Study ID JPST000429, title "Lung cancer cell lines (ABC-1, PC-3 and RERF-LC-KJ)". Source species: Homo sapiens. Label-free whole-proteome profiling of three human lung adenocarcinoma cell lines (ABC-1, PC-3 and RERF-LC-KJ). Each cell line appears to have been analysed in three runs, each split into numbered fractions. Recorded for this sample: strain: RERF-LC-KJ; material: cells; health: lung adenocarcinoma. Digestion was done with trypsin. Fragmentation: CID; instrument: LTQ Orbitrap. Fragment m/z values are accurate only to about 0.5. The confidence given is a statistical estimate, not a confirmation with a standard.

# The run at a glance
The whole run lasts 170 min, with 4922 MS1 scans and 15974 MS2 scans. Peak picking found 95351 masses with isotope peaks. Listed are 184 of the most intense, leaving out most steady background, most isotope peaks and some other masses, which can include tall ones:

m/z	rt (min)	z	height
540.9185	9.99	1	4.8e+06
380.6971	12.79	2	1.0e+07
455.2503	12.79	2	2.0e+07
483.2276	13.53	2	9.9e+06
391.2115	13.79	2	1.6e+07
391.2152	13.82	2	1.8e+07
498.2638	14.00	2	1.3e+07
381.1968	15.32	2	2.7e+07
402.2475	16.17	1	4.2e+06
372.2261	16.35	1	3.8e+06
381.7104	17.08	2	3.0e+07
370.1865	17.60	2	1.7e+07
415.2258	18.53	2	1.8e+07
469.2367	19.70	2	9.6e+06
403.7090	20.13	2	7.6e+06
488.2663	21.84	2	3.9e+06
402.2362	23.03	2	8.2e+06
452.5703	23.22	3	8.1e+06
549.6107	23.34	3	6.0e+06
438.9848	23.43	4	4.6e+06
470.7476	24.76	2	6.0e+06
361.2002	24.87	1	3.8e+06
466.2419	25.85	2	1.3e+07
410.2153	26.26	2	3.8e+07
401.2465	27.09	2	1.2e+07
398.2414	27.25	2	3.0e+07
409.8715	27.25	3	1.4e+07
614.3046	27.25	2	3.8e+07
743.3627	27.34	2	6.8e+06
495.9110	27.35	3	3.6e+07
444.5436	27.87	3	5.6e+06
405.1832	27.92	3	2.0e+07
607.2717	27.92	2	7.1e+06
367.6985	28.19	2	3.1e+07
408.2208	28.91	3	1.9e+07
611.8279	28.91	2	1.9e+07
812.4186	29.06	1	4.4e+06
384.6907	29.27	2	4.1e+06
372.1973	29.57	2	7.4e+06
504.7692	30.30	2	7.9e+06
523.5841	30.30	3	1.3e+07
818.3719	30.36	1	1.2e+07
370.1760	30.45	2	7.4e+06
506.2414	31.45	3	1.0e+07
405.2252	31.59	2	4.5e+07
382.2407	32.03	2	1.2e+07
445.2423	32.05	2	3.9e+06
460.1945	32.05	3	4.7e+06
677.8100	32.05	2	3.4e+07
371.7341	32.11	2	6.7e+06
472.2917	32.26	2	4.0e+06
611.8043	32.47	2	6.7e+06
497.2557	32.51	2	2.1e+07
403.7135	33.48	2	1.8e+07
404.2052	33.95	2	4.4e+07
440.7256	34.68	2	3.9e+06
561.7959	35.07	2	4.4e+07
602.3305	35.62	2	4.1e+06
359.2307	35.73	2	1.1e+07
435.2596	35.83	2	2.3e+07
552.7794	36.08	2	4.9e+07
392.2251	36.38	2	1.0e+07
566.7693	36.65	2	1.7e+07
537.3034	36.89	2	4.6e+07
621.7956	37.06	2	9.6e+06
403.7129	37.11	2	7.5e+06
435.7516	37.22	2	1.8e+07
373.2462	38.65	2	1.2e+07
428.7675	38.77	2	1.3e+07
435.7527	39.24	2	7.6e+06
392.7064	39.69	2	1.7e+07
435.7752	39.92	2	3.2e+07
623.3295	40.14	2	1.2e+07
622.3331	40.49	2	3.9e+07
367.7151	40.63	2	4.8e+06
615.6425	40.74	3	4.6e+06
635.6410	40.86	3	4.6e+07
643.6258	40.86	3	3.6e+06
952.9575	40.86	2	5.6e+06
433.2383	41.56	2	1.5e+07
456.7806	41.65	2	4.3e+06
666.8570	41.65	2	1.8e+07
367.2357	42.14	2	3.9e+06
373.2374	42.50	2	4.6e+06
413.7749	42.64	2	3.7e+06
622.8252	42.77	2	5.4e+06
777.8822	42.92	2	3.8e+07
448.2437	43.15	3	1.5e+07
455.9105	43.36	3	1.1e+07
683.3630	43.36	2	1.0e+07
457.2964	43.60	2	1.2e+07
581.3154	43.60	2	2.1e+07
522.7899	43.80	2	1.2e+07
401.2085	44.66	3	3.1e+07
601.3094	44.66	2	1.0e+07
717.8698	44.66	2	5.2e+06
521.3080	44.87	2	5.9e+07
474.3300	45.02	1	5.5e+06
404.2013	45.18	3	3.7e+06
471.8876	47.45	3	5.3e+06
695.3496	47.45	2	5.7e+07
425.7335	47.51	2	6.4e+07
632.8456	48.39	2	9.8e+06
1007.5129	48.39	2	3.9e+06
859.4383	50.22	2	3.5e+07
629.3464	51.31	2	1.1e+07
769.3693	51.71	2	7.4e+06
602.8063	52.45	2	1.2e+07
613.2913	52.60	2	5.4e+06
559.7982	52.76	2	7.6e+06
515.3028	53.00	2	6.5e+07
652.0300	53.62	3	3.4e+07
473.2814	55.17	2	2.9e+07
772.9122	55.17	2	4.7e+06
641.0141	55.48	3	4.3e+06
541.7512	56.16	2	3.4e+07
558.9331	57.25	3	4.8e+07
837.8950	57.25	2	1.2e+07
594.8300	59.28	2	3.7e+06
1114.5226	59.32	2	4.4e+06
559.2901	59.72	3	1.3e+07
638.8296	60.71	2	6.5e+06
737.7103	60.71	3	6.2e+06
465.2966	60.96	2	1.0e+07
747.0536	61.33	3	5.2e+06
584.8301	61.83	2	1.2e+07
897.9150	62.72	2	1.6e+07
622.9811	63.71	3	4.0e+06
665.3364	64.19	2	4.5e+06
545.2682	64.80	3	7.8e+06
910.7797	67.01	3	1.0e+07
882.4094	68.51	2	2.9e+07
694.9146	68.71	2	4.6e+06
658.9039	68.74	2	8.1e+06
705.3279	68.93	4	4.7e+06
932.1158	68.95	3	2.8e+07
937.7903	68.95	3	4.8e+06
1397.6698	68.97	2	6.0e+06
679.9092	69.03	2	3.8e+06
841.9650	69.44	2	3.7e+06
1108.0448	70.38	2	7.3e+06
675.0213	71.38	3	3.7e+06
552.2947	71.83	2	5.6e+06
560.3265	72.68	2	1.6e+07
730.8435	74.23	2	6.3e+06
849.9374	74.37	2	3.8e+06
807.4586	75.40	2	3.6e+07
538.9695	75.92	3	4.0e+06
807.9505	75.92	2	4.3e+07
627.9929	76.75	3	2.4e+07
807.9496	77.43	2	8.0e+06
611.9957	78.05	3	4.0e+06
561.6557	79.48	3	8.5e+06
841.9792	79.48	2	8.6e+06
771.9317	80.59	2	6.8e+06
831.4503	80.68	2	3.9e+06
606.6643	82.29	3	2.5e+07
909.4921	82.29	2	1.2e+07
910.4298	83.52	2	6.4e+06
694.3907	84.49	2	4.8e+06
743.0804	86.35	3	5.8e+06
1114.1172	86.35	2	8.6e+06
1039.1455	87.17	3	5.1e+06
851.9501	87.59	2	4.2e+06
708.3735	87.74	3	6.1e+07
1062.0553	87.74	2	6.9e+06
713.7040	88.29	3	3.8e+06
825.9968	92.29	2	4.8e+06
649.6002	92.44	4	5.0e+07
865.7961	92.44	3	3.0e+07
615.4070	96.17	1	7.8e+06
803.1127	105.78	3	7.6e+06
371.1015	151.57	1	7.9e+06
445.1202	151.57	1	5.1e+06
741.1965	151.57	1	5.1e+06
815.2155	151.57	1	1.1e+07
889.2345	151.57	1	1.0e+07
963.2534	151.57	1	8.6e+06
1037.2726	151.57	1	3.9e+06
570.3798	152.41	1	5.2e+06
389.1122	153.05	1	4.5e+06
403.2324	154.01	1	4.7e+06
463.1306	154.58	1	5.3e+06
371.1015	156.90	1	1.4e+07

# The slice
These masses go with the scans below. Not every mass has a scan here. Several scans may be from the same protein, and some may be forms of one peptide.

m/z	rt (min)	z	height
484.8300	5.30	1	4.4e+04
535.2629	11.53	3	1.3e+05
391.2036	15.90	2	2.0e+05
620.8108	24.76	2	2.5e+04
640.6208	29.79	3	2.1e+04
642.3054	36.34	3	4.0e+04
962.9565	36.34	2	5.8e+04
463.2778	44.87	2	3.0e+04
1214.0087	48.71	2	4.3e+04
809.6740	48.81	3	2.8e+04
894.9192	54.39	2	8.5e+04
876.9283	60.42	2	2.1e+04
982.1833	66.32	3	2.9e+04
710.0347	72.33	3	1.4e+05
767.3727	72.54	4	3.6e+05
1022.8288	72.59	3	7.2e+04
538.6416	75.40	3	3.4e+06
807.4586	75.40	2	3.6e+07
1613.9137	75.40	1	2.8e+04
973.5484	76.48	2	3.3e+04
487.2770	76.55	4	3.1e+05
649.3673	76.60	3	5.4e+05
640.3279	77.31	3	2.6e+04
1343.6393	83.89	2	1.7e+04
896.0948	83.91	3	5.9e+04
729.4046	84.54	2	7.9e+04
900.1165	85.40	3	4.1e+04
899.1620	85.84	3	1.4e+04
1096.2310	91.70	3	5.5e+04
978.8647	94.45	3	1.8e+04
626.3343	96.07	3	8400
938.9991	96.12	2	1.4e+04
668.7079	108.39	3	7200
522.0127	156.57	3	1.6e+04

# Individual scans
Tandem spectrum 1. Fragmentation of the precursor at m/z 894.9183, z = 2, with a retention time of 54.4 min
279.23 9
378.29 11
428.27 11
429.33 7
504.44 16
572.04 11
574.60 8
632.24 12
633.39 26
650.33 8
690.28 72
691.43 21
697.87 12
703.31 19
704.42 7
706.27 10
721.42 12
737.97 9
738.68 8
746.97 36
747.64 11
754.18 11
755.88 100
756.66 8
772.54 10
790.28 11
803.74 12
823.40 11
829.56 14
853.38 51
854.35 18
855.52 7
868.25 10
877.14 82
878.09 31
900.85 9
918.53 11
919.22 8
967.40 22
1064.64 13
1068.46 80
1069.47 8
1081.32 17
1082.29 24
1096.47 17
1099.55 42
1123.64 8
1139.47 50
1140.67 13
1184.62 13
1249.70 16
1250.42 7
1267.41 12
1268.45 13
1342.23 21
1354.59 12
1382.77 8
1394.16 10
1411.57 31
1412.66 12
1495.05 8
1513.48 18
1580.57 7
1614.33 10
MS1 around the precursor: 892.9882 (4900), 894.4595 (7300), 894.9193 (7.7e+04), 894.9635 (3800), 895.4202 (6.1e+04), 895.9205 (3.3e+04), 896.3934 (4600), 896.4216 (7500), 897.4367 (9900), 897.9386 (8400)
Plausible peptides:
  MFVGSQATNYGEDLTR - 99%
Assigned peaks: y5 (633.39), y6 (690.28), y7 (853.38), y8 (967.40), y9 (1068.46), y10 (1139.47), y12 (1354.59), y13 (1411.57), y13^2 (706.27), y14^2 (755.88), y15^2 (829.56), b3 (378.29), b6 (650.33), b7 (721.42), b10 (1099.55), b14 (1513.48), y11-NH3 (1250.42), y14-H2O^2 (746.97), b6-H2O (632.24), b7-H2O (703.31), b12-NH3 (1268.45), y11 or b12-H2O (1267.41), y6 iso1 (691.43), b7-H2O iso1 (704.42), y7 iso1 (854.35), y9 iso1 (1069.47), y10 iso1 (1140.67), y13 iso1 (1412.66)

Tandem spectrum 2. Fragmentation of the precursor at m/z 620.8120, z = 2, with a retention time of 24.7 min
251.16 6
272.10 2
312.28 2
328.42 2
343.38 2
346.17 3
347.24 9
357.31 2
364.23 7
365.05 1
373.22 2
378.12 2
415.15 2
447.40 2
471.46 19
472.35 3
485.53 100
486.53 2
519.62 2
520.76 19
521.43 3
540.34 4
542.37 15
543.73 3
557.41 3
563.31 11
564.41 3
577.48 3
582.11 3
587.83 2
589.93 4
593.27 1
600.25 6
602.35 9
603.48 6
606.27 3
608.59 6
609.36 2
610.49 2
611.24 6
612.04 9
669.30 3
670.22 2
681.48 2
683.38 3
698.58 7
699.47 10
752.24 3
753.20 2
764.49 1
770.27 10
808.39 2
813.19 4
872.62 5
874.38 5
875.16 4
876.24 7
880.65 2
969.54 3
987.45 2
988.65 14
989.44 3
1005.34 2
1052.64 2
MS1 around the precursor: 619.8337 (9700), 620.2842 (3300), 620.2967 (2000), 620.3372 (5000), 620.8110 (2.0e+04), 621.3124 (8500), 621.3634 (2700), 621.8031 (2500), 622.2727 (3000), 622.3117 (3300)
Plausible peptides:
  AEAPC[+71.0371]GVAPQAR - 90%
Assigned peaks: y4 (471.46), y5 (542.37), y7 (698.58), y8 (872.62), y9 (969.54), y9^2 (485.53), y10^2 (520.76), b6 (600.25), b7 (699.47), b8 (770.27), p-H2O^2 (612.04), y4 iso1 (472.35)

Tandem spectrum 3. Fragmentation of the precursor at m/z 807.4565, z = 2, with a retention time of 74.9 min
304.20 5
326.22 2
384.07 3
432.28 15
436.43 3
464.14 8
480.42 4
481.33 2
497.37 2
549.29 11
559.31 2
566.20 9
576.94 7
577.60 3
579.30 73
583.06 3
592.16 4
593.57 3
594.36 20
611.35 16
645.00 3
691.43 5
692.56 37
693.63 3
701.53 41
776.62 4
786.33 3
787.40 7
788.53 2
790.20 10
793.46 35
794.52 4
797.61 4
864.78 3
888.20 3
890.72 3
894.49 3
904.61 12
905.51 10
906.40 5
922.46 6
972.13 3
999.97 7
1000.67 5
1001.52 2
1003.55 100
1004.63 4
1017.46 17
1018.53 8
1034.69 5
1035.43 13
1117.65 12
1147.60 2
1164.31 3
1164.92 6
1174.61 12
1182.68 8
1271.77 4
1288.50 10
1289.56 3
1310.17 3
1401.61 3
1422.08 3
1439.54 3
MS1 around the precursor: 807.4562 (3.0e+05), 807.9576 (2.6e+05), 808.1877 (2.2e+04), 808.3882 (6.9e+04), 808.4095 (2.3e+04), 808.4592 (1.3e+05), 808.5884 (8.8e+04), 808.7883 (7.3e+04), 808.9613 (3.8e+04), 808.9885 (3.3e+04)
Plausible peptides:
  LVINGNPITIFQER - 99%
Assigned peaks: y2 (304.20), y3 (432.28), y4 (579.30), y6 (793.46), y8 (1003.55), y9 (1117.65), y9^2 (559.31), y10 (1174.61), y11 (1288.50), y11^2 (645.00), y12^2 (701.53), b3 (326.22), b5 (497.37), b6 (611.35), b9 (922.46), b10 (1035.43), b11 (1182.68), b5-NH3 (480.42), b6-NH3 (594.36), b7-NH3 (691.43), b9-H2O (904.61), b10-H2O (1017.46), a9 (894.49), y5 or y12-H2O^2 (692.56), y6 iso1 (794.52), y8 iso1 (1004.63), b10-H2O iso1 (1018.53), y11 iso1 (1289.56)

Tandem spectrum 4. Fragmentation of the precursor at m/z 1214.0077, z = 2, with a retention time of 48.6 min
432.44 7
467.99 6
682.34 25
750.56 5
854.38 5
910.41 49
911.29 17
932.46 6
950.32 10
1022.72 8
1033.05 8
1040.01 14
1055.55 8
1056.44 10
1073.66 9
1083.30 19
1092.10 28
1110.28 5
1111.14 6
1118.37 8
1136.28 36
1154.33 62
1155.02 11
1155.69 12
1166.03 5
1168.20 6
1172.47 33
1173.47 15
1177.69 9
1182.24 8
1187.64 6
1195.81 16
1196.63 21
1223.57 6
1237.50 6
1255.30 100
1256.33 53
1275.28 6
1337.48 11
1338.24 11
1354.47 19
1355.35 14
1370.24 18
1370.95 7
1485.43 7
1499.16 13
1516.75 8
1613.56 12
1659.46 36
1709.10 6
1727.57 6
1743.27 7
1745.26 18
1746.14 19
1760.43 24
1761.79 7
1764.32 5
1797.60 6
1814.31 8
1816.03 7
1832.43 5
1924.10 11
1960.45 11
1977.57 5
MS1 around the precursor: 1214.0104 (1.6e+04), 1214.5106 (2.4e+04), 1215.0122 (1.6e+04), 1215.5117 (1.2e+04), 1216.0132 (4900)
Plausible peptides:
  EDTGTYTC[+71.0371]MVSEEGGNSYGEVK - 90%
Assigned peaks: y6 (682.34), y9 (910.41), y11 (1168.20), y12 (1255.30), y13 (1354.47), y14 (1485.43), y15 (1659.46), y16 (1760.43), y20^2 (1092.10), b10 (1172.47), b17 (1832.43), y12-H2O (1237.50), y13-NH3 (1337.48), b10-H2O (1154.33), b12-H2O (1370.24), b15-H2O (1613.56), b16-H2O (1727.57), b18-H2O (1977.57), y9 iso1 (911.29), b10 iso1 (1173.47), y12 iso1 (1256.33), y13 iso1 (1355.35)

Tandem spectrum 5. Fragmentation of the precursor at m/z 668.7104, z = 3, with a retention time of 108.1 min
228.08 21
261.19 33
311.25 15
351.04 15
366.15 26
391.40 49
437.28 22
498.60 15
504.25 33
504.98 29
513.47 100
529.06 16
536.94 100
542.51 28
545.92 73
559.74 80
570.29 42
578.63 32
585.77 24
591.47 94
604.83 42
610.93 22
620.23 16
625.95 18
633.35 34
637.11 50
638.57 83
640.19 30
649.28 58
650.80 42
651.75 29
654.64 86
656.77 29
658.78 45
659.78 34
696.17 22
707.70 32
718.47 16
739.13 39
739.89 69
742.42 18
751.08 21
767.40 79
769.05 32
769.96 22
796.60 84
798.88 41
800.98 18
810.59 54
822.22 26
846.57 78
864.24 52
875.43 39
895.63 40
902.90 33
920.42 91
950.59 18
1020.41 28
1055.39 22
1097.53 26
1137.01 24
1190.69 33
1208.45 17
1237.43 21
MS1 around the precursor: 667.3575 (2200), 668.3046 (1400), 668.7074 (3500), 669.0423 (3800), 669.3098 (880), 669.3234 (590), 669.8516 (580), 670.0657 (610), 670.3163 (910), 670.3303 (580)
Plausible peptides:
  ITVVGVGAVGMAC[+71.0371]AISILMK - 90%
Assigned peaks: y3 (391.40), y4 (504.25), y5 (591.47), y9 (1020.41), y11^2 (604.83), y12^2 (654.64), y14^2 (718.47), y18^2 (895.63), b14^2 (650.80), b15^2 (707.70), b16^2 (751.08), b18^2 (864.24), b9 or y16^2 (796.60)

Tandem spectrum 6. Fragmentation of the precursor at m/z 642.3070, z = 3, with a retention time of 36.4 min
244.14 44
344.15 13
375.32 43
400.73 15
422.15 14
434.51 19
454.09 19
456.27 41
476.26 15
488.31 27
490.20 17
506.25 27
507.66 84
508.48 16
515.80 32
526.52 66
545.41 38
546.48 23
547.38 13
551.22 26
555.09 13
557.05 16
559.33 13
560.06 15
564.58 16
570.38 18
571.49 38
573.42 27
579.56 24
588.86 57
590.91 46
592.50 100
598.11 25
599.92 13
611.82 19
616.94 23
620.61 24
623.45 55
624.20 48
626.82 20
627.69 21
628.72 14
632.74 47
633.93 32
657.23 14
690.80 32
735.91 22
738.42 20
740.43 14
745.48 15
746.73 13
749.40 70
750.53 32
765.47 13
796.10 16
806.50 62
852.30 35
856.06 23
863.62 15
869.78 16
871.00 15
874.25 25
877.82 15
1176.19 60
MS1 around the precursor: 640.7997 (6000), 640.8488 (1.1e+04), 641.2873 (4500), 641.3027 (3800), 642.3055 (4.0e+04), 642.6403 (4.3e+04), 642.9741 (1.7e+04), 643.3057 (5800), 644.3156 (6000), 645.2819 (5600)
Plausible peptides:
  VTDTQEAEC[+71.0371]AGPPVPDPK - 90%
Assigned peaks: y2 (244.14), y4 (456.27), y7 (749.40), y7^2 (375.32), y8 (806.50), y10^2 (526.52), y11^2 (590.91), y13^2 (690.80), b7 (745.48), b8 (874.25), b11^2 (588.86), b6-NH3 (657.23), b9-H2O^2 (515.80), b10-H2O^2 (551.22), y7 iso1 (750.53)

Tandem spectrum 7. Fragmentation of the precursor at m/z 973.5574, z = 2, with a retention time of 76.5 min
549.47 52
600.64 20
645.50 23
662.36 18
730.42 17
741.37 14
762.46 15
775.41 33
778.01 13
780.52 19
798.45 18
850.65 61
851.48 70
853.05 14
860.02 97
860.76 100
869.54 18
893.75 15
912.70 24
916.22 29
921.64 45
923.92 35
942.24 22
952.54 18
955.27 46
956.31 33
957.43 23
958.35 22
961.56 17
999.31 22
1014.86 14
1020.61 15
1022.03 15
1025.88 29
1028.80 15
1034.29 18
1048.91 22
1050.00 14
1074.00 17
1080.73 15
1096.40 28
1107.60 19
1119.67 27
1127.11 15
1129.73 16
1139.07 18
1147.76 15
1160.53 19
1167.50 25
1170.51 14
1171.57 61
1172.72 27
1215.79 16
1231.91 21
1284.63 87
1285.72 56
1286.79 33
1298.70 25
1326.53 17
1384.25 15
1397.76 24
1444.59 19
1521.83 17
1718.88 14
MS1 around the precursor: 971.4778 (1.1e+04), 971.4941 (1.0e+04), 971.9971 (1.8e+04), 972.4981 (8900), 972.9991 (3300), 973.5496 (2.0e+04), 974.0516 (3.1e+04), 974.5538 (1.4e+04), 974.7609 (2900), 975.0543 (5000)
Plausible peptides:
  VQPTHVIHLAAMVGGLFR - 90%
Assigned peaks: y5 (549.47), y8 (850.65), y9 (921.64), y11 (1171.57), y12 (1284.63), y16 (1718.88), y16^2 (860.02), y17^2 (923.92), b6 (662.36), b7 (775.41), b8 (912.70), b11 (1167.50), b12 (1298.70), b13 (1397.76), y7-NH3 (762.46), b6-NH3 (645.50), y11 iso1 (1172.72), y12 iso1 (1285.72)

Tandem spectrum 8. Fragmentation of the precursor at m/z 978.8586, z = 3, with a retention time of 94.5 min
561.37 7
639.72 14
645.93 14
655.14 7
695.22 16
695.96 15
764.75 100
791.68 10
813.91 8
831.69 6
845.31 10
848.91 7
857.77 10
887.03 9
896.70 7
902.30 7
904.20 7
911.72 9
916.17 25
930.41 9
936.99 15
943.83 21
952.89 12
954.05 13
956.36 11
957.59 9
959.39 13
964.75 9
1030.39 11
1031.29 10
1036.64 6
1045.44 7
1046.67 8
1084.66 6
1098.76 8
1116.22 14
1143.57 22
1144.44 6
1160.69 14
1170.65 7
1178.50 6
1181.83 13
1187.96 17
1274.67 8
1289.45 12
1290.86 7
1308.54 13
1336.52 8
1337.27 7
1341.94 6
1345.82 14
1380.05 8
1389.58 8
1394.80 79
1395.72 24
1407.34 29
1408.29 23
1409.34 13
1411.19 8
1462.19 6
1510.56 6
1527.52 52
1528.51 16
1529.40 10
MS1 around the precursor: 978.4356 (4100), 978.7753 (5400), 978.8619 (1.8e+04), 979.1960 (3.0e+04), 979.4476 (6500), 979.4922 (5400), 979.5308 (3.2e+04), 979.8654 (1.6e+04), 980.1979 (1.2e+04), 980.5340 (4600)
Plausible peptides:
  GLYGIKDDVFLSVPC[+71.0371]ILGQNGISDLVK - 90%
Assigned peaks: y5 (561.37), y8 (845.31), y10 (1030.39), y11 (1143.57), y14 (1527.52), y14^2 (764.75), y15^2 (813.91), y16^2 (857.77), b12 (1308.54), b17^2 (952.89), b19^2 (1045.44), b22^2 (1187.96), b26^2 (1394.80), y9-NH3 (956.36), y14-NH3 (1510.56), b13-H2O (1389.58), b13-H2O^2 (695.22), b17-H2O^2 (943.83), b22-H2O^2 (1178.50), y11 iso1 (1144.44), y14 iso1 (1528.51)

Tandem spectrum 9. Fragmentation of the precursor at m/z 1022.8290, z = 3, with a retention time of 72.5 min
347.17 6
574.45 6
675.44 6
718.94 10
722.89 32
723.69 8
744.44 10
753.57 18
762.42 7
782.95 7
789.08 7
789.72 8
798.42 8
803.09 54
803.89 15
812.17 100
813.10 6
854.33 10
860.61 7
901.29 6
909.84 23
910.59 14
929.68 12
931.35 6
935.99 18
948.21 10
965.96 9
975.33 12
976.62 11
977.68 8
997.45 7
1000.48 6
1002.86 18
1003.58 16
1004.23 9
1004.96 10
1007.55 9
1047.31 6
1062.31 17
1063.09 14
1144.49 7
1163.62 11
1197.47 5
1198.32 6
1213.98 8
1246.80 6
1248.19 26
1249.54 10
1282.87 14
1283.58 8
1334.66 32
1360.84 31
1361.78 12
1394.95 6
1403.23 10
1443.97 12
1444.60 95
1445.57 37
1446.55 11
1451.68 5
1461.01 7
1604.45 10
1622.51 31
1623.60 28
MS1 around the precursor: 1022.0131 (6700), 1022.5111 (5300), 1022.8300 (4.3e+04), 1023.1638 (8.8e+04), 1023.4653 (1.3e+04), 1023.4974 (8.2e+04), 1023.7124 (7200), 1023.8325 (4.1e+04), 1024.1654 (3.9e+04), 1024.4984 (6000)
Plausible peptides:
  SC[+71.0371]HGWVLGEHGDSSVPVWSGMNVAGVSLK - 90%
Assigned peaks: y3 (347.17), y10 (975.33), y11 (1062.31), y14 (1444.60), y14^2 (722.89), y23^2 (1163.62), y26^2 (1334.66), y27^2 (1403.23), b7 (854.33), b13^2 (718.94), b14^2 (762.42), b15 (1622.51), b15^2 (812.17), b17^2 (909.84), b18^2 (1002.86), b22^2 (1197.47), b23^2 (1246.80), b24^2 (1282.87), b26^2 (1360.84), b28^2 (1461.01), y20-H2O^2 (1004.96), b27-H2O^2 (1394.95), b28-H2O^2 (1451.68), y14 iso1 (1445.57), b15 iso1 (1623.60)

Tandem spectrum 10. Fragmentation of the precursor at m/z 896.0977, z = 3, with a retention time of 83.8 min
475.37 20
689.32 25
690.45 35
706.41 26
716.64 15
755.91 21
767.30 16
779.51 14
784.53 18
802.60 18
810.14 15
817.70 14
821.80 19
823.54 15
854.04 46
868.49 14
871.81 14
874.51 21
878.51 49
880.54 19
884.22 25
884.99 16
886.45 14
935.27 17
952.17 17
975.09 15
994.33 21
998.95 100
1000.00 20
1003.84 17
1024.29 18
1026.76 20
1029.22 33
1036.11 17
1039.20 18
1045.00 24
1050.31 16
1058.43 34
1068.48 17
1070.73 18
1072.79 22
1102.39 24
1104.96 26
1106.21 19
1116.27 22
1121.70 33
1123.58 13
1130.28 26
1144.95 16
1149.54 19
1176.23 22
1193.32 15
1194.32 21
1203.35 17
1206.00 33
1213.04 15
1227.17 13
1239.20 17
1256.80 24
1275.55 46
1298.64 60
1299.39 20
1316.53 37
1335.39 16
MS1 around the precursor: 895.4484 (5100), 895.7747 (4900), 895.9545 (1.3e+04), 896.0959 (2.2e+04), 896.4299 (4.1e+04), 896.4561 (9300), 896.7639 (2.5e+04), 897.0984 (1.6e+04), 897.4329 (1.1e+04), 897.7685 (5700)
Against scan 1, the neutral mass is about 897.45 Da heavier. The peaks in common include that scan's y6, y9, y13^2 and y14^2. Moved by the same mass: scan 1's b3 to 1275.55 (b11 here).
Plausible peptides:
  AEILGNWNMFVGSQATNYGEDLTR - 90%
Assigned peaks: y6 (690.45), y9 (1068.48), y13^2 (706.41), y14^2 (755.91), y17^2 (952.17), y18^2 (1045.00), y20^2 (1130.28), b9 (1029.22), b10 (1176.23), b11 (1275.55), b18^2 (998.95), b21^2 (1149.54), b22^2 (1206.00), y9-H2O (1050.31), b7-NH3 (767.30)

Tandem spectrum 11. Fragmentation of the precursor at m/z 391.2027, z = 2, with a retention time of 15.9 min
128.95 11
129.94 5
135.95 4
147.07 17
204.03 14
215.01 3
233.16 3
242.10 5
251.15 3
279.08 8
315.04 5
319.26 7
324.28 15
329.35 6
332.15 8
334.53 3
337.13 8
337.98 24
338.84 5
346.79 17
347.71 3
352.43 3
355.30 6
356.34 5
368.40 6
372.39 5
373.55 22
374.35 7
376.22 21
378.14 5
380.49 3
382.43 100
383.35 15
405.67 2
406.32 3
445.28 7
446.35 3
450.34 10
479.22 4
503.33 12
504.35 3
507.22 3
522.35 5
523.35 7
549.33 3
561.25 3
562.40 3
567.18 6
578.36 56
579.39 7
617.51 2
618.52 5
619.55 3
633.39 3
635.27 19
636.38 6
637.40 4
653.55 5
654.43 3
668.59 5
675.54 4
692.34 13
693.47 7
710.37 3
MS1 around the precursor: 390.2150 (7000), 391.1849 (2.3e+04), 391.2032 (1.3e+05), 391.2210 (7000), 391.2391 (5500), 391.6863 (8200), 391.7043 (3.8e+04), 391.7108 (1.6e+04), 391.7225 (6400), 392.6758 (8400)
Plausible peptides:
  AGAHLQGGA - 99%
Assigned peaks: y2 (147.07), y3 (204.03), y4 (332.15), y5 (445.28), y8 (710.37), b2 (128.95), b4 (337.13), b5 (450.34), b6 (578.36), b7 (635.27), b8 (692.34), b6-NH3 (561.25), p-H2O^2 (382.43), y5 iso1 (446.35), b6 iso1 (579.39), b8 iso1 (693.47)

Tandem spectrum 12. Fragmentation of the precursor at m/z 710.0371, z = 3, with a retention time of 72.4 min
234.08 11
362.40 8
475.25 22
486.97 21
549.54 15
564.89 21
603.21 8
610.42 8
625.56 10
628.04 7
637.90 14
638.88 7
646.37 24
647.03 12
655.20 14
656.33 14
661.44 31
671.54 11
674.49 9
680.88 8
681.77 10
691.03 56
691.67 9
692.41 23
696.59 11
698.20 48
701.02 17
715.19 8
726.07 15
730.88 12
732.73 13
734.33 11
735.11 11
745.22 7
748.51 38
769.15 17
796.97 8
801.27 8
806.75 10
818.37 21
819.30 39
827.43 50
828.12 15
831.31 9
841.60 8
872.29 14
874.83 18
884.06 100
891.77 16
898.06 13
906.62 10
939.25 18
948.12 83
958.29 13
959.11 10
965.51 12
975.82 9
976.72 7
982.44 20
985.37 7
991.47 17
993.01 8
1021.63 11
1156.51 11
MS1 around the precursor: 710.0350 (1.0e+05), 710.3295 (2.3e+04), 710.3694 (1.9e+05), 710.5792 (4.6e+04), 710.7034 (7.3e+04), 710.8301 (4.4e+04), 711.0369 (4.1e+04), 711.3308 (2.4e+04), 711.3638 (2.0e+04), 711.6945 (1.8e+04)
Plausible peptides:
  NRPGVYTLASSYASWIQSK - 99%
Assigned peaks: y2 (234.08), y3 (362.40), y4 (475.25), y5 (661.44), y6 (748.51), y7 (819.30), y8 (982.44), y10 (1156.51), b9^2 (486.97), b12^2 (655.20), b13^2 (691.03), b14^2 (734.33), b15^2 (827.43), b16^2 (884.06), b17^2 (948.12), b18^2 (991.47), y7-H2O (801.27), y8-NH3 (965.51), b11-H2O^2 (564.89), b12-H2O^2 (646.37), b15-H2O^2 (818.37)

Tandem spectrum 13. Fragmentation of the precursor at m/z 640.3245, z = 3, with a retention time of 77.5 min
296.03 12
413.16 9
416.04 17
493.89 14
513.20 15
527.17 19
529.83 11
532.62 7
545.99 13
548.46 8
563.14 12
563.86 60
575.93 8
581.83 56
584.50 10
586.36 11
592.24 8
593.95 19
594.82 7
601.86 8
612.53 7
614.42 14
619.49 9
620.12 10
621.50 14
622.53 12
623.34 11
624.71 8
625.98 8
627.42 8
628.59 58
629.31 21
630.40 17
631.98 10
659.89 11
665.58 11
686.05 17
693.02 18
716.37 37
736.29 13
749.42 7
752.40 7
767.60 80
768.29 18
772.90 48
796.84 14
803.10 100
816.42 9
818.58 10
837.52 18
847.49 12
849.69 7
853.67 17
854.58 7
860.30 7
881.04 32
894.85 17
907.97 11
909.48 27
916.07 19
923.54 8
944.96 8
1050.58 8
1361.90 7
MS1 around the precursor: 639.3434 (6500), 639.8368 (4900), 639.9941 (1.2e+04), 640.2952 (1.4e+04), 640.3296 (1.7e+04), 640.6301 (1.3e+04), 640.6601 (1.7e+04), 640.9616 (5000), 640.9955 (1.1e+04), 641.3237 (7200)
Plausible peptides:
  DPTAYALAEHLSELYPK as its M+1 isotope - 90%
Assigned peaks: y6 (736.29), y7 (849.69), y8^2 (493.89), y10^2 (593.95), y12^2 (686.05), y13^2 (767.60), y14^2 (803.10), y15^2 (853.67), y16^3 (601.86), b5 (548.46), b11^2 (592.24), b3-H2O (296.03)

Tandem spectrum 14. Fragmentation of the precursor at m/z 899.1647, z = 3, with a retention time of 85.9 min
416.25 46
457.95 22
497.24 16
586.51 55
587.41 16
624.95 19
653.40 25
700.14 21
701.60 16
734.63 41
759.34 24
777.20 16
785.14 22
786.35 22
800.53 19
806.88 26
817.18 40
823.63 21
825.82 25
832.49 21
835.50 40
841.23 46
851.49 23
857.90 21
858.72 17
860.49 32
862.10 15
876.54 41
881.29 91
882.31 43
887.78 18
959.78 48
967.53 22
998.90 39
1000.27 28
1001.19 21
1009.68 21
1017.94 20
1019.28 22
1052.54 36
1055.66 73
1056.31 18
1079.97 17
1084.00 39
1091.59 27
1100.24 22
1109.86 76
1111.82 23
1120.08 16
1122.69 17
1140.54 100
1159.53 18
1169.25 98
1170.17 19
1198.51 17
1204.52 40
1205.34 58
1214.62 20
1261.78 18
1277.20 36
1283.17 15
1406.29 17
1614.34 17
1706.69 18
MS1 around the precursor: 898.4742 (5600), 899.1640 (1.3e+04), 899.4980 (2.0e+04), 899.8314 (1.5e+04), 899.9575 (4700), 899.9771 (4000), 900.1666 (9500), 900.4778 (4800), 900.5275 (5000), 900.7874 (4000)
Plausible peptides:
  AAQLIGTC[+71.0371]SQNVAAIQEQVLGLGALR - 60%
  something unlisted - 40%
Assigned peaks: y4 (416.25), y6 (586.51), y10 (1055.66), y21^2 (1100.24), y24^2 (1277.20), b5 (497.24), b19^2 (998.90), b21^2 (1084.00), b23^2 (1169.25), b24^2 (1204.52), b17-H2O^2 (876.54), b22^2 or b11-H2O (1140.54), y6 iso1 (587.41)

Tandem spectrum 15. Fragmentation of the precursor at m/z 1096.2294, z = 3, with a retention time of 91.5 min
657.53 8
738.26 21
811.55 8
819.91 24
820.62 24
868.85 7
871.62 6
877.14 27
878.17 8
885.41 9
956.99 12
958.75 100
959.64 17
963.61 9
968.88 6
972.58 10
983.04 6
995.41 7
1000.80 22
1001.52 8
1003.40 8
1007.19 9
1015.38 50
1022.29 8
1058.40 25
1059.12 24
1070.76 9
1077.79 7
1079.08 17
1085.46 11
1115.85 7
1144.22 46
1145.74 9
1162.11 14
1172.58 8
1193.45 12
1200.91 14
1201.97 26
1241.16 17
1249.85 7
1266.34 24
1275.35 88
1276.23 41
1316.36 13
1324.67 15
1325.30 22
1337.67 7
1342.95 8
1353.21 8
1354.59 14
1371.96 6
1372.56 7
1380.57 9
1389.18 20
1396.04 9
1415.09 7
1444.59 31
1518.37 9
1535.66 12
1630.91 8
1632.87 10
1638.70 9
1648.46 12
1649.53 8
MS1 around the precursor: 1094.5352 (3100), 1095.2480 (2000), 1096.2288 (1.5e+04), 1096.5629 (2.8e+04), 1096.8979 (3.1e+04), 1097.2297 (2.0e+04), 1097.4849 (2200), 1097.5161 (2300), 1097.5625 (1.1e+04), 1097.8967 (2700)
Plausible peptides: unknown

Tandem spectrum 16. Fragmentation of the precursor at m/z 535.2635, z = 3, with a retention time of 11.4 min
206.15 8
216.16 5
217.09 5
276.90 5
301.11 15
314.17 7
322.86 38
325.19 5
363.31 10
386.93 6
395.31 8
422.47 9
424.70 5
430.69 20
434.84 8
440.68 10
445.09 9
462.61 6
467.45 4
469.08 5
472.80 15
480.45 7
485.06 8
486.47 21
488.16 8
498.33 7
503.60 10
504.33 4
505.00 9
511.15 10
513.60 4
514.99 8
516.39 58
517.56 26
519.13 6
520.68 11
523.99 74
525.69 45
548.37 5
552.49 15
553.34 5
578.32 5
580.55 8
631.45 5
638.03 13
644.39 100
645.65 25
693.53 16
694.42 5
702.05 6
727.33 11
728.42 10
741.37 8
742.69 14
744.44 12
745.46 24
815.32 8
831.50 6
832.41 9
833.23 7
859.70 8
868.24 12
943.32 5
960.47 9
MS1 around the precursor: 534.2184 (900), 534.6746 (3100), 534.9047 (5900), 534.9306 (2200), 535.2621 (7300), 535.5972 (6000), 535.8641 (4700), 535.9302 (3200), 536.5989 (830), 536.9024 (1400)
Plausible peptides:
  SLLAMQEDAAPGGSEK - 80%
  something unlisted - 20%
Assigned peaks: y3 (363.31), y9 (831.50), y10 (960.47), b3 (314.17), b5 (516.39), b6 (644.39), b6^2 (322.86), b8^2 (445.09), b9^2 (480.45), y14-H2O^2 (693.53), b5-H2O (498.33), a7 (745.46), y7 or y13^2 (645.65), b5 iso1 (517.56)

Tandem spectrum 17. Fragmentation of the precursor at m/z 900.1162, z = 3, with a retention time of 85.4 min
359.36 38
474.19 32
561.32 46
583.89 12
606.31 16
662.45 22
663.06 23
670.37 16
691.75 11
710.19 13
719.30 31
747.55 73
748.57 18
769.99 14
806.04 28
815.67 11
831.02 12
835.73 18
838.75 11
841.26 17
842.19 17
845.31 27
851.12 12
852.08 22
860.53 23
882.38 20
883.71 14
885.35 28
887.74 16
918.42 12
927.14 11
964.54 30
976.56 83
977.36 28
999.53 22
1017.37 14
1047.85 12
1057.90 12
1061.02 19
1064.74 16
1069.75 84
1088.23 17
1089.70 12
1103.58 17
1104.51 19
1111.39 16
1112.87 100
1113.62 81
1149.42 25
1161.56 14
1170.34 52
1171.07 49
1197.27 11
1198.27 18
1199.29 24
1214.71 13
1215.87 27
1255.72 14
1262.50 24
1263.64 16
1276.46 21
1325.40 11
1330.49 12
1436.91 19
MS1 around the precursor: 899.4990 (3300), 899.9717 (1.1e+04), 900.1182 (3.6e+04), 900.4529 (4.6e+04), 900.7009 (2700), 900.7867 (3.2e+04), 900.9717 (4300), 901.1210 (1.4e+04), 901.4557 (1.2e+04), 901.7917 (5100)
Plausible peptides:
  IMRPTDVPDQGLLC[+71.0371]DLLWSDPDK - 90%
Assigned peaks: y3 (359.36), y4 (474.19), y5 (561.32), y6 (747.55), y7 (860.53), y10 (1262.50), b12^2 (662.45), b13 (1436.91), b13^2 (719.30), b14^2 (806.04), b17^2 (976.56), b18^2 (1069.75), b19^2 (1112.87), b20^2 (1170.34), b13-H2O^2 (710.19), y6 iso1 (748.57), y10 iso1 (1263.64)

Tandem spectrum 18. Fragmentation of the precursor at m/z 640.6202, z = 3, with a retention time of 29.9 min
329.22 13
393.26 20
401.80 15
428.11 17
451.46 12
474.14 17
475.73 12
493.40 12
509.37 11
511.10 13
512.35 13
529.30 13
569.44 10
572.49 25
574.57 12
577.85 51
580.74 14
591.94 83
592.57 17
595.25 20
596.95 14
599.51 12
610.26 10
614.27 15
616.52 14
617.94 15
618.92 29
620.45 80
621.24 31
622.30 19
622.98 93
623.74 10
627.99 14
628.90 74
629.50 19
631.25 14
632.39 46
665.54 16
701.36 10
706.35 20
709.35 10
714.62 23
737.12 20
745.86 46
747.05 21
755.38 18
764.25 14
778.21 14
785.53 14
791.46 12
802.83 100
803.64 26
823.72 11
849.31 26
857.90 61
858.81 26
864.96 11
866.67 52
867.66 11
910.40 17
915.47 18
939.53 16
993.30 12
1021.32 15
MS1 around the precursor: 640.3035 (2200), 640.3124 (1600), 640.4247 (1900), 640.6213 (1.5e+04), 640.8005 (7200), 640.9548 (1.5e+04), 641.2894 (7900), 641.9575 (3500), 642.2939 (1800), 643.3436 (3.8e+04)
Plausible peptides:
  TSQLGSDHENTEEVSMR - 95%
Assigned peaks: y3 (393.26), y10^2 (616.52), y13^2 (745.86), y14^2 (802.83), y15^2 (866.67), b14^2 (764.25)

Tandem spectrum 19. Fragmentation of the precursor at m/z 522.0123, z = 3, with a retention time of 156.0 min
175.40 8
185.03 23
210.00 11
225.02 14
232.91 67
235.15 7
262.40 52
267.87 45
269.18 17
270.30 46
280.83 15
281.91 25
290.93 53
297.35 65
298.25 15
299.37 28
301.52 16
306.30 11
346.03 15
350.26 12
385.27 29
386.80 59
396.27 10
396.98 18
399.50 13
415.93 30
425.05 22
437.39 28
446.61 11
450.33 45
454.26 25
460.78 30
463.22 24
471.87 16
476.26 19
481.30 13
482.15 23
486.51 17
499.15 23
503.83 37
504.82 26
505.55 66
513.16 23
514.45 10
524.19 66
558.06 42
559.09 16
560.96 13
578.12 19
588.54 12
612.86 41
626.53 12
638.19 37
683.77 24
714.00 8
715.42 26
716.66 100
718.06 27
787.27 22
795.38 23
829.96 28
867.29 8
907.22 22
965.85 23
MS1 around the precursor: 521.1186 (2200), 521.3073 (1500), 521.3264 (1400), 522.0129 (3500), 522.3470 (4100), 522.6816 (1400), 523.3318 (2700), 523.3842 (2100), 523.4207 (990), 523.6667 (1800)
Plausible peptides: unknown

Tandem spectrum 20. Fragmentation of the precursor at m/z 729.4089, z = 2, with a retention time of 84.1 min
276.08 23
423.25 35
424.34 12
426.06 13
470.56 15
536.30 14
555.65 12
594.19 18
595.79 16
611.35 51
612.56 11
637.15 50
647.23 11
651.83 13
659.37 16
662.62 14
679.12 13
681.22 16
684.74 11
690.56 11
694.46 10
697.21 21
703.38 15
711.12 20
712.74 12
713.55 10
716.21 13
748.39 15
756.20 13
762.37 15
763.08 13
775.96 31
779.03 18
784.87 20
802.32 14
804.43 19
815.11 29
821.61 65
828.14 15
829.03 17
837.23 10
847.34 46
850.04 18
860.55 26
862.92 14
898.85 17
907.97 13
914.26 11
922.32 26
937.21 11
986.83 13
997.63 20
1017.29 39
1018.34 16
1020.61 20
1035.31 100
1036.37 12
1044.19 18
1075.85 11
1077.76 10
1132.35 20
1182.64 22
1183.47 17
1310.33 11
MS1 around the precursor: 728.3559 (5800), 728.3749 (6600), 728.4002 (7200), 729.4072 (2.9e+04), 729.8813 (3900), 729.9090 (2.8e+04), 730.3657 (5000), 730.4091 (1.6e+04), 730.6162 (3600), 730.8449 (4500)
Against scan 3, the neutral mass is about 156.10 Da lighter. Recurring here: scan 3's b6, b9, b10 and b11. Shifted by that mass: that scan's y3 to 276.08 (y2 here), y4 to 423.25 (y3 here), y6 to 637.15 (y5 here), y8 to 847.34 (y7 here), y11 to 1132.35 (y10 here).
Plausible peptides:
  LVINGNPITIFQE - 99%
Assigned peaks: y2 (276.08), y3 (423.25), y4 (536.30), y5 (637.15), y7 (847.34), y10 (1132.35), b6 (611.35), b8 (821.61), b9 (922.32), b10 (1035.31), b11 (1182.64), b6-NH3 (594.19), b8-NH3 (804.43), y3 iso1 (424.34), b10 iso1 (1036.37), b11 iso1 (1183.47)

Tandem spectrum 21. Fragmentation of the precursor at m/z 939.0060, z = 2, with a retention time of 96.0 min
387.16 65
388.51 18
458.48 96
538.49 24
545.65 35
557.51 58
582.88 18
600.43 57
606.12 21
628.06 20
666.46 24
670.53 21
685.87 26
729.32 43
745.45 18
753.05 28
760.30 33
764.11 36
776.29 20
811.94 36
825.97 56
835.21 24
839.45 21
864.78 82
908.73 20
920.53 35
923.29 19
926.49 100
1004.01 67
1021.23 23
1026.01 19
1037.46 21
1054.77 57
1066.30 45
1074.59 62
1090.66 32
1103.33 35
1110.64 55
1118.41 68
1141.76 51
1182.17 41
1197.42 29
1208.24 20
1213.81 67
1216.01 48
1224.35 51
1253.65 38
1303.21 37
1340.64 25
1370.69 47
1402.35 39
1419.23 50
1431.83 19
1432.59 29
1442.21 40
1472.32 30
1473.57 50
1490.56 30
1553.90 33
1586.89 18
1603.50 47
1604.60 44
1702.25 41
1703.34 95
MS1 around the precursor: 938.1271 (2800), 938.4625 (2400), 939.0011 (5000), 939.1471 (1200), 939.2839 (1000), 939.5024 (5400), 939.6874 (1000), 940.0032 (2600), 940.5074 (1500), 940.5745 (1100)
Plausible peptides:
  GTLC[+71.0371]SMGMVQQLVALVR - 90%
Assigned peaks: y3 (387.16), y4 (458.48), y5 (557.51), y6 (670.53), y8 (926.49), y11 (1213.81), y13 (1431.83), b14 (1490.56), b15-NH3 (1586.89)

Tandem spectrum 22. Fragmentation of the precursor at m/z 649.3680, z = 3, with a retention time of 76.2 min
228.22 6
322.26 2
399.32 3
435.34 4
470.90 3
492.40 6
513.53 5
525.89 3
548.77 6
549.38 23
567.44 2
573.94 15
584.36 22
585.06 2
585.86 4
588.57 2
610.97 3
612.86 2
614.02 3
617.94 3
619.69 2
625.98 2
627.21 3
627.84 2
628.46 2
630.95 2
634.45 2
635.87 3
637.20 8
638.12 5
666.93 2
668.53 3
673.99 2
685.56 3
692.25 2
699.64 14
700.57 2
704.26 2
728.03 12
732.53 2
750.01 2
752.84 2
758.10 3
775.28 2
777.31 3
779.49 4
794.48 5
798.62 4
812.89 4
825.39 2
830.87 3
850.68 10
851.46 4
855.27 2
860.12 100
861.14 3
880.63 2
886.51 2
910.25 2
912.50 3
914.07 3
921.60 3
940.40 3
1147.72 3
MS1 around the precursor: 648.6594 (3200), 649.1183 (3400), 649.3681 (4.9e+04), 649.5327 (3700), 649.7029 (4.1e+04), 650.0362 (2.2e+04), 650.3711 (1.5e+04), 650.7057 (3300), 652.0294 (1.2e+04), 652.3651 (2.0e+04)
Same neutral mass as scan 7, at another charge and at about the same time. Recurring here: scan 7's b8, y5, y8, y9 and y16^2.
Plausible peptides:
  VQPTHVIHLAAMVGGLFR - 99%
Assigned peaks: y3 (435.34), y4 (492.40), y5 (549.38), y7 (779.49), y8 (850.68), y9 (921.60), y16^2 (860.12), y16^3 (573.94), b2 (228.22), b8 (912.50), b9^2 (513.53), b11^2 (584.36), b13^2 (699.64), b14^2 (728.03), b17^2 (886.51)

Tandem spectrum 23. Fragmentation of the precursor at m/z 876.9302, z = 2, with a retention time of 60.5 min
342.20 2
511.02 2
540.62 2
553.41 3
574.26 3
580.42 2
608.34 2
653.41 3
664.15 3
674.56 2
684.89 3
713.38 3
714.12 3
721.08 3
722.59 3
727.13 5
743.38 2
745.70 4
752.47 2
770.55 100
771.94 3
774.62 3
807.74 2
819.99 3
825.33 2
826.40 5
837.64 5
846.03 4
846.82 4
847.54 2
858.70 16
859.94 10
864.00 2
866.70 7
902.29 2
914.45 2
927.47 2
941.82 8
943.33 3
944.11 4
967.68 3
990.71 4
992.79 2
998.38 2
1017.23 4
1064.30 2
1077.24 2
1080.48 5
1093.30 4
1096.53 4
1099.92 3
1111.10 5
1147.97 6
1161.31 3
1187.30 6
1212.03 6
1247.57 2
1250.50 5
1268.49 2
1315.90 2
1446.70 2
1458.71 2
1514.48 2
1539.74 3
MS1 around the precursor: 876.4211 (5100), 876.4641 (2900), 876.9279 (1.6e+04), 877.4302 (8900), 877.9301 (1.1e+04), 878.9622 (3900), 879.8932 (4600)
Plausible peptides:
  NVPC[+71.0371]GTSGGVMIYIDR - 90%
Assigned peaks: y12 (1268.49), y14 (1539.74), y14^2 (770.55), y15^2 (819.99), b10 (943.33), y12-H2O (1250.50), b7-NH3 (713.38), b9-H2O (826.40), b14-NH3 (1446.70)

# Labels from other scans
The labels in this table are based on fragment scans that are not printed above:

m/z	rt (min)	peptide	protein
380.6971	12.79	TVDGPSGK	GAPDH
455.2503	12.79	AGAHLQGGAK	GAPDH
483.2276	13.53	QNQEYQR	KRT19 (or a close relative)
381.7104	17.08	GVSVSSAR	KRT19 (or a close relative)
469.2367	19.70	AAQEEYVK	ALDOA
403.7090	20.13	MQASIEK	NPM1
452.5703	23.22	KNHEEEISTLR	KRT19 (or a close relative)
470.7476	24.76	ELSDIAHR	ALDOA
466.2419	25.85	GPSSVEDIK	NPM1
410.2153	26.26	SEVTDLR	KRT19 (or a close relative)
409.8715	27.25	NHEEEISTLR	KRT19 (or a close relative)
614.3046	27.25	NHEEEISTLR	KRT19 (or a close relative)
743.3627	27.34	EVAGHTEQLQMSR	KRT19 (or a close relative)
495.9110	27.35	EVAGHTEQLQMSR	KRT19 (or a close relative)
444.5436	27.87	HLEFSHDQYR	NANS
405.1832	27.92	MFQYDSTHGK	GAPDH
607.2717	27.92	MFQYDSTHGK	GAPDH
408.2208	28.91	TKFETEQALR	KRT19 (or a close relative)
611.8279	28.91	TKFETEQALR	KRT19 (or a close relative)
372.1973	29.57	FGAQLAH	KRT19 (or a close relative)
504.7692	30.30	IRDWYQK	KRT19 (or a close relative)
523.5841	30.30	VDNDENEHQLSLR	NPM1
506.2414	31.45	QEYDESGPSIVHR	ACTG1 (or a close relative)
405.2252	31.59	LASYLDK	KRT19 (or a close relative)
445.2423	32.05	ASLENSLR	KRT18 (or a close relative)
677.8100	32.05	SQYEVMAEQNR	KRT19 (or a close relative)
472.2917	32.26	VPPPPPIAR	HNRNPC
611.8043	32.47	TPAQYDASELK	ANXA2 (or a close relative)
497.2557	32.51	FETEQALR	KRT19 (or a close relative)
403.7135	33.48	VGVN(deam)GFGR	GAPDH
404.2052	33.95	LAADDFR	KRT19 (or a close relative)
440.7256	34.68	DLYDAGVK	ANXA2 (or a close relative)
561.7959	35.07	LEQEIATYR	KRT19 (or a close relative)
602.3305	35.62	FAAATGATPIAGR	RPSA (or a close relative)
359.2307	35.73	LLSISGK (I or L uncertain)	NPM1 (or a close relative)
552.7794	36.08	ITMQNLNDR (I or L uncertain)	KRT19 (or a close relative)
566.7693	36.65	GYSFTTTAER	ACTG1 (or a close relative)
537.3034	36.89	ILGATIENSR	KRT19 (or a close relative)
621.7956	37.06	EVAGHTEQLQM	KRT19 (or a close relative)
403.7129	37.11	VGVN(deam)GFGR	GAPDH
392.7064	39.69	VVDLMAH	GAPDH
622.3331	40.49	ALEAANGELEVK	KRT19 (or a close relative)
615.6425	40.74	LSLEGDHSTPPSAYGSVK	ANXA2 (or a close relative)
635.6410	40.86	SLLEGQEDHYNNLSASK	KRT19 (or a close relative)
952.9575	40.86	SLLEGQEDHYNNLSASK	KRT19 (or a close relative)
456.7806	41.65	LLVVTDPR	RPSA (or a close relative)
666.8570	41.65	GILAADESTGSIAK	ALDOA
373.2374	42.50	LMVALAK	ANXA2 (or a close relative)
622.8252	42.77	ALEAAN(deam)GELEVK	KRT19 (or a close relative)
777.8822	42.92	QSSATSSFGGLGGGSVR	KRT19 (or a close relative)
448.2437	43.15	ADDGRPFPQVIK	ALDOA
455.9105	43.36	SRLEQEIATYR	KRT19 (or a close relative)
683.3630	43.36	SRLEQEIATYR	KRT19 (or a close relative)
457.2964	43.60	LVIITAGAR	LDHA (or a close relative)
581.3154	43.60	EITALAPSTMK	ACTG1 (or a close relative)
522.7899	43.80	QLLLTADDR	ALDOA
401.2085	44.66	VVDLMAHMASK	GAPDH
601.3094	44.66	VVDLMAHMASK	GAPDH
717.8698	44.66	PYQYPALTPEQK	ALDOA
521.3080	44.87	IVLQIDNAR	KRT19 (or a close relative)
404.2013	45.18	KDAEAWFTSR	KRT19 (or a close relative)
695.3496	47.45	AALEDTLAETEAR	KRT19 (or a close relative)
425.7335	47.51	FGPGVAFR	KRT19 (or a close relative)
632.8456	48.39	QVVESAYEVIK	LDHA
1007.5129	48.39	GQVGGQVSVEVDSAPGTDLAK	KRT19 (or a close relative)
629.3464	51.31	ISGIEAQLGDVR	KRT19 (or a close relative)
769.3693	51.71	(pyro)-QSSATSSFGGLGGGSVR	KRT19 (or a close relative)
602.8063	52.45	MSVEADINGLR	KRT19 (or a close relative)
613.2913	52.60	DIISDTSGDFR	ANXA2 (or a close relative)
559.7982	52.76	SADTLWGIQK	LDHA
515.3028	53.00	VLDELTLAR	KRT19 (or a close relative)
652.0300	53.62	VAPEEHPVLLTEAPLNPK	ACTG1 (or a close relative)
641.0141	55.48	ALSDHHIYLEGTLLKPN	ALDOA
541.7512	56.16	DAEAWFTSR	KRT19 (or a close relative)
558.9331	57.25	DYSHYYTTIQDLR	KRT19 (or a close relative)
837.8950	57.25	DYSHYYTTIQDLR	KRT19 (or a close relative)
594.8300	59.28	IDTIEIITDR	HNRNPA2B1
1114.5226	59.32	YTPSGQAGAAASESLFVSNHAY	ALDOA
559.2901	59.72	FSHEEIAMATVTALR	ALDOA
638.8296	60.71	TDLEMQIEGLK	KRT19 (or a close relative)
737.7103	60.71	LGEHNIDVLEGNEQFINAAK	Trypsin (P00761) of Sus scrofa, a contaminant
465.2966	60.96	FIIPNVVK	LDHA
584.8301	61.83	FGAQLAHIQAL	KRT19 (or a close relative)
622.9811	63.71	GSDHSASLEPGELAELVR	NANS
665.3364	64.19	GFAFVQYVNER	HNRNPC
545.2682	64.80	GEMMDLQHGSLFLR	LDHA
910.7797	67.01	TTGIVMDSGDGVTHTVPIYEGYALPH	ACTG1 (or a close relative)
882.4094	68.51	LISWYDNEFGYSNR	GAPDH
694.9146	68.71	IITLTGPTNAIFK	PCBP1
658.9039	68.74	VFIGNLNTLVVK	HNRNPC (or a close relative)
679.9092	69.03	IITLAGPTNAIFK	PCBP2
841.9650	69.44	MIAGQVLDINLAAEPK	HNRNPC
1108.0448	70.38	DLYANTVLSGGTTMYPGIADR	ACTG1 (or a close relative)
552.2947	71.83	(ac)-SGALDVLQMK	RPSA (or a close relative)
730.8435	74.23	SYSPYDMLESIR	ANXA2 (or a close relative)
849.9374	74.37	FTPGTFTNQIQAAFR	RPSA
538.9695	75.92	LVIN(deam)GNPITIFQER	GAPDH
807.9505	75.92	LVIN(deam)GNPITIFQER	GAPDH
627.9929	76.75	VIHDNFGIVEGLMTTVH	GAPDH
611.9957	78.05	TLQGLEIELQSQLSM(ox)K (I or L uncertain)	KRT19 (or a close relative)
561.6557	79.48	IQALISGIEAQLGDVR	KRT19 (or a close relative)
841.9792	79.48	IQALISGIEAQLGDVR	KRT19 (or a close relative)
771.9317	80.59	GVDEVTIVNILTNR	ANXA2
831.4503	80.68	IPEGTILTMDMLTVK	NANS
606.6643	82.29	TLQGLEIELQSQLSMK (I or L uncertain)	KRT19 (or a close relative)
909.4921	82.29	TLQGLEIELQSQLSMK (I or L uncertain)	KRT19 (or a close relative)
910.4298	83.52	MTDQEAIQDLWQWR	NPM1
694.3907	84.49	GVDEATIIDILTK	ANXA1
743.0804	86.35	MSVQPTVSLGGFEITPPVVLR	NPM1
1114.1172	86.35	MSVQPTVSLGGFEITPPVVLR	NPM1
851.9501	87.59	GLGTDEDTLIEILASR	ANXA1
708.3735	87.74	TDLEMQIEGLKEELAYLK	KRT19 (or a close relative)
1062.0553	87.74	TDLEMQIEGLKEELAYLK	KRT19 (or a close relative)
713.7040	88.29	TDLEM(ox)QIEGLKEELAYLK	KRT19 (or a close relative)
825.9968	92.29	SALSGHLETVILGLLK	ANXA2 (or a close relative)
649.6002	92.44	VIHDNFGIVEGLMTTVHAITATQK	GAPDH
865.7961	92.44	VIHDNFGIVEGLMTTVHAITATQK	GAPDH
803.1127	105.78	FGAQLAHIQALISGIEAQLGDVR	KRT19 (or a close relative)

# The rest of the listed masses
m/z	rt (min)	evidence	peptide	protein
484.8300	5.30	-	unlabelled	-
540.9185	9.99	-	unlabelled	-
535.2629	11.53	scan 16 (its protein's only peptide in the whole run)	SLLAMQEDAAPGGSEK (uncertain)	ARHGAP6, if the peptide is right (rests on one peptide)
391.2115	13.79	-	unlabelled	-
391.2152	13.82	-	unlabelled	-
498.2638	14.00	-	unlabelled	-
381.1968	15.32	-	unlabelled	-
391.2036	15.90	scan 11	AGAHLQGGA	GAPDH
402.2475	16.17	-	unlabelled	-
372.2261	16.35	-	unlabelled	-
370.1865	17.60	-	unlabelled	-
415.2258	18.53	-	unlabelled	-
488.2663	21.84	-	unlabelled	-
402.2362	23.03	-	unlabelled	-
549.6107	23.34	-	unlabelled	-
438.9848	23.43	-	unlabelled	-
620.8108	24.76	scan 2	AEAPC[+71.0371]GVAPQAR	PRSS8
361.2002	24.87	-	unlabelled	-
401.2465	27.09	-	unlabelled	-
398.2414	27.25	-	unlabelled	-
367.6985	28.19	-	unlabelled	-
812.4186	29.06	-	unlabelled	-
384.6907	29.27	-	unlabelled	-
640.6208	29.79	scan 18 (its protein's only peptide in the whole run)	TSQLGSDHENTEEVSMR	METTL15 (rests on one peptide)
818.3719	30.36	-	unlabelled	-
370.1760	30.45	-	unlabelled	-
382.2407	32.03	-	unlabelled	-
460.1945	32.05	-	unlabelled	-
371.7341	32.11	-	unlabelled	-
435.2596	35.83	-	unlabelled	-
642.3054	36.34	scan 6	VTDTQEAEC[+71.0371]AGPPVPDPK	TTC1
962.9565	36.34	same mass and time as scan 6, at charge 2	VTDTQEAEC[+71.0371]AGPPVPDPK	TTC1
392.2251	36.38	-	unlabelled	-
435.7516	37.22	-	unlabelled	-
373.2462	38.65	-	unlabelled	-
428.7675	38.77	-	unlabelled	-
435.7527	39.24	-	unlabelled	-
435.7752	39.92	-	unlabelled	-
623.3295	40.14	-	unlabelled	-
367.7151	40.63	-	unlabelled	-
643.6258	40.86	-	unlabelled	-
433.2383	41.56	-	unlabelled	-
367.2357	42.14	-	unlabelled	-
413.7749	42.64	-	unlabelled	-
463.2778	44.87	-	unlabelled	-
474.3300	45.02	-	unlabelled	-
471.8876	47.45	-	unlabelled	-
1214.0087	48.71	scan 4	EDTGTYTC[+71.0371]MVSEEGGNSYGEVK	F11R
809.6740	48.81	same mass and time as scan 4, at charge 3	EDTGTYTC[+71.0371]MVSEEGGNSYGEVK	F11R
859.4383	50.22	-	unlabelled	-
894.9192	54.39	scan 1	MFVGSQATNYGEDLTR	RCN3
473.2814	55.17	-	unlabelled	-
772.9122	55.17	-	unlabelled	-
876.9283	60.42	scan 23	NVPC[+71.0371]GTSGGVMIYIDR	ERLIN1
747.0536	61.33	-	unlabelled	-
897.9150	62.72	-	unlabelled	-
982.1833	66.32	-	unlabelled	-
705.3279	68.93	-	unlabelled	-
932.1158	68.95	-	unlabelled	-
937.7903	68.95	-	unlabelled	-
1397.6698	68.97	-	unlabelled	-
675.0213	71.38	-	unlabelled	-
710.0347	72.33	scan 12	NRPGVYTLASSYASWIQSK	PRSS8
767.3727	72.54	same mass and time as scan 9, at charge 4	SC[+71.0371]HGWVLGEHGDSSVPVWSGMNVAGVSLK	LDHA
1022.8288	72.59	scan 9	SC[+71.0371]HGWVLGEHGDSSVPVWSGMNVAGVSLK	LDHA
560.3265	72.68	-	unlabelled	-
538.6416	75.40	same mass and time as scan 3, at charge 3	LVINGNPITIFQER	GAPDH
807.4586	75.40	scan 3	LVINGNPITIFQER	GAPDH
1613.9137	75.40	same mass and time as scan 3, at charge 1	LVINGNPITIFQER	GAPDH
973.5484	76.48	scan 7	VQPTHVIHLAAMVGGLFR	GFUS
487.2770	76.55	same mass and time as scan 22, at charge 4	VQPTHVIHLAAMVGGLFR	GFUS
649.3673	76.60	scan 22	VQPTHVIHLAAMVGGLFR	GFUS
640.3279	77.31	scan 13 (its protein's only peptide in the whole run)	DPTAYALAEHLSELYPK as its M+1 isotope	METTL15 (or a close relative) (rests on one peptide)
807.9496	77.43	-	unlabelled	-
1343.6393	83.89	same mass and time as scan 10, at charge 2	AEILGNWNMFVGSQATNYGEDLTR	RCN3
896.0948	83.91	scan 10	AEILGNWNMFVGSQATNYGEDLTR	RCN3
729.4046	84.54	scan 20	LVINGNPITIFQE	GAPDH
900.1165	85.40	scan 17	IMRPTDVPDQGLLC[+71.0371]DLLWSDPDK	PPP1CA (or a close relative)
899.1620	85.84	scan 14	AAQLIGTC[+71.0371]SQNVAAIQEQVLGLGALR (uncertain)	HSPBP1, if the peptide is right
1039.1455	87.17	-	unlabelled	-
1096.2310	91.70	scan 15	unlabelled	-
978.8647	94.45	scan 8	GLYGIKDDVFLSVPC[+71.0371]ILGQNGISDLVK	LDHA
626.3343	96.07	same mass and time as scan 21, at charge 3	GTLC[+71.0371]SMGMVQQLVALVR	HSPBP1
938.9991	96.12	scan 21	GTLC[+71.0371]SMGMVQQLVALVR	HSPBP1
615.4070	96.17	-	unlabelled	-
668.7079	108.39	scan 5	ITVVGVGAVGMAC[+71.0371]AISILMK	LDHA
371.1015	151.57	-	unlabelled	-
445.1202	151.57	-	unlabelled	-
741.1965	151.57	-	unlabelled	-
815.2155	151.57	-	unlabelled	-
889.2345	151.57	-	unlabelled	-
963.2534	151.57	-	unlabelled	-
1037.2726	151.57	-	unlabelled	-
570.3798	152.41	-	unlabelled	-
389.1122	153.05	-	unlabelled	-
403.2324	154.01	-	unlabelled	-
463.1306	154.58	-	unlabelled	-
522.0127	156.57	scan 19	unlabelled	-
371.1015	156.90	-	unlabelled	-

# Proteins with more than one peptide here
- Scans 1 and 10: 2 peptides of Reticulocalbin-3 (RCN3, Q96D15). These scans cover residues 300-323 of its 328 residues.
- Scans 2 and 12: 2 peptides of Prostasin (PRSS8, Q16651). These scans cover residues 33-44 and 266-284 of its 343 residues.
- Scans 3, 11 and 20: 3 peptides of Glyceraldehyde-3-phosphate dehydrogenase (GAPDH, P04406). These scans cover residues 67-80 and 108-116 of its 335 residues.
- Scans 5, 8 and 9: 3 peptides of L-lactate dehydrogenase A chain (LDHA, P00338). These scans cover residues 23-42, 184-212 and 279-305 of its 332 residues.
- Scans 13 and 18: 2 peptides of 12S rRNA N(4)-cytidine methyltransferase METTL15 (METTL15, A6NJ78). These scans cover residues 121-137 and 353-369 of its 407 residues. 1 of the peptides could also come from a close relative.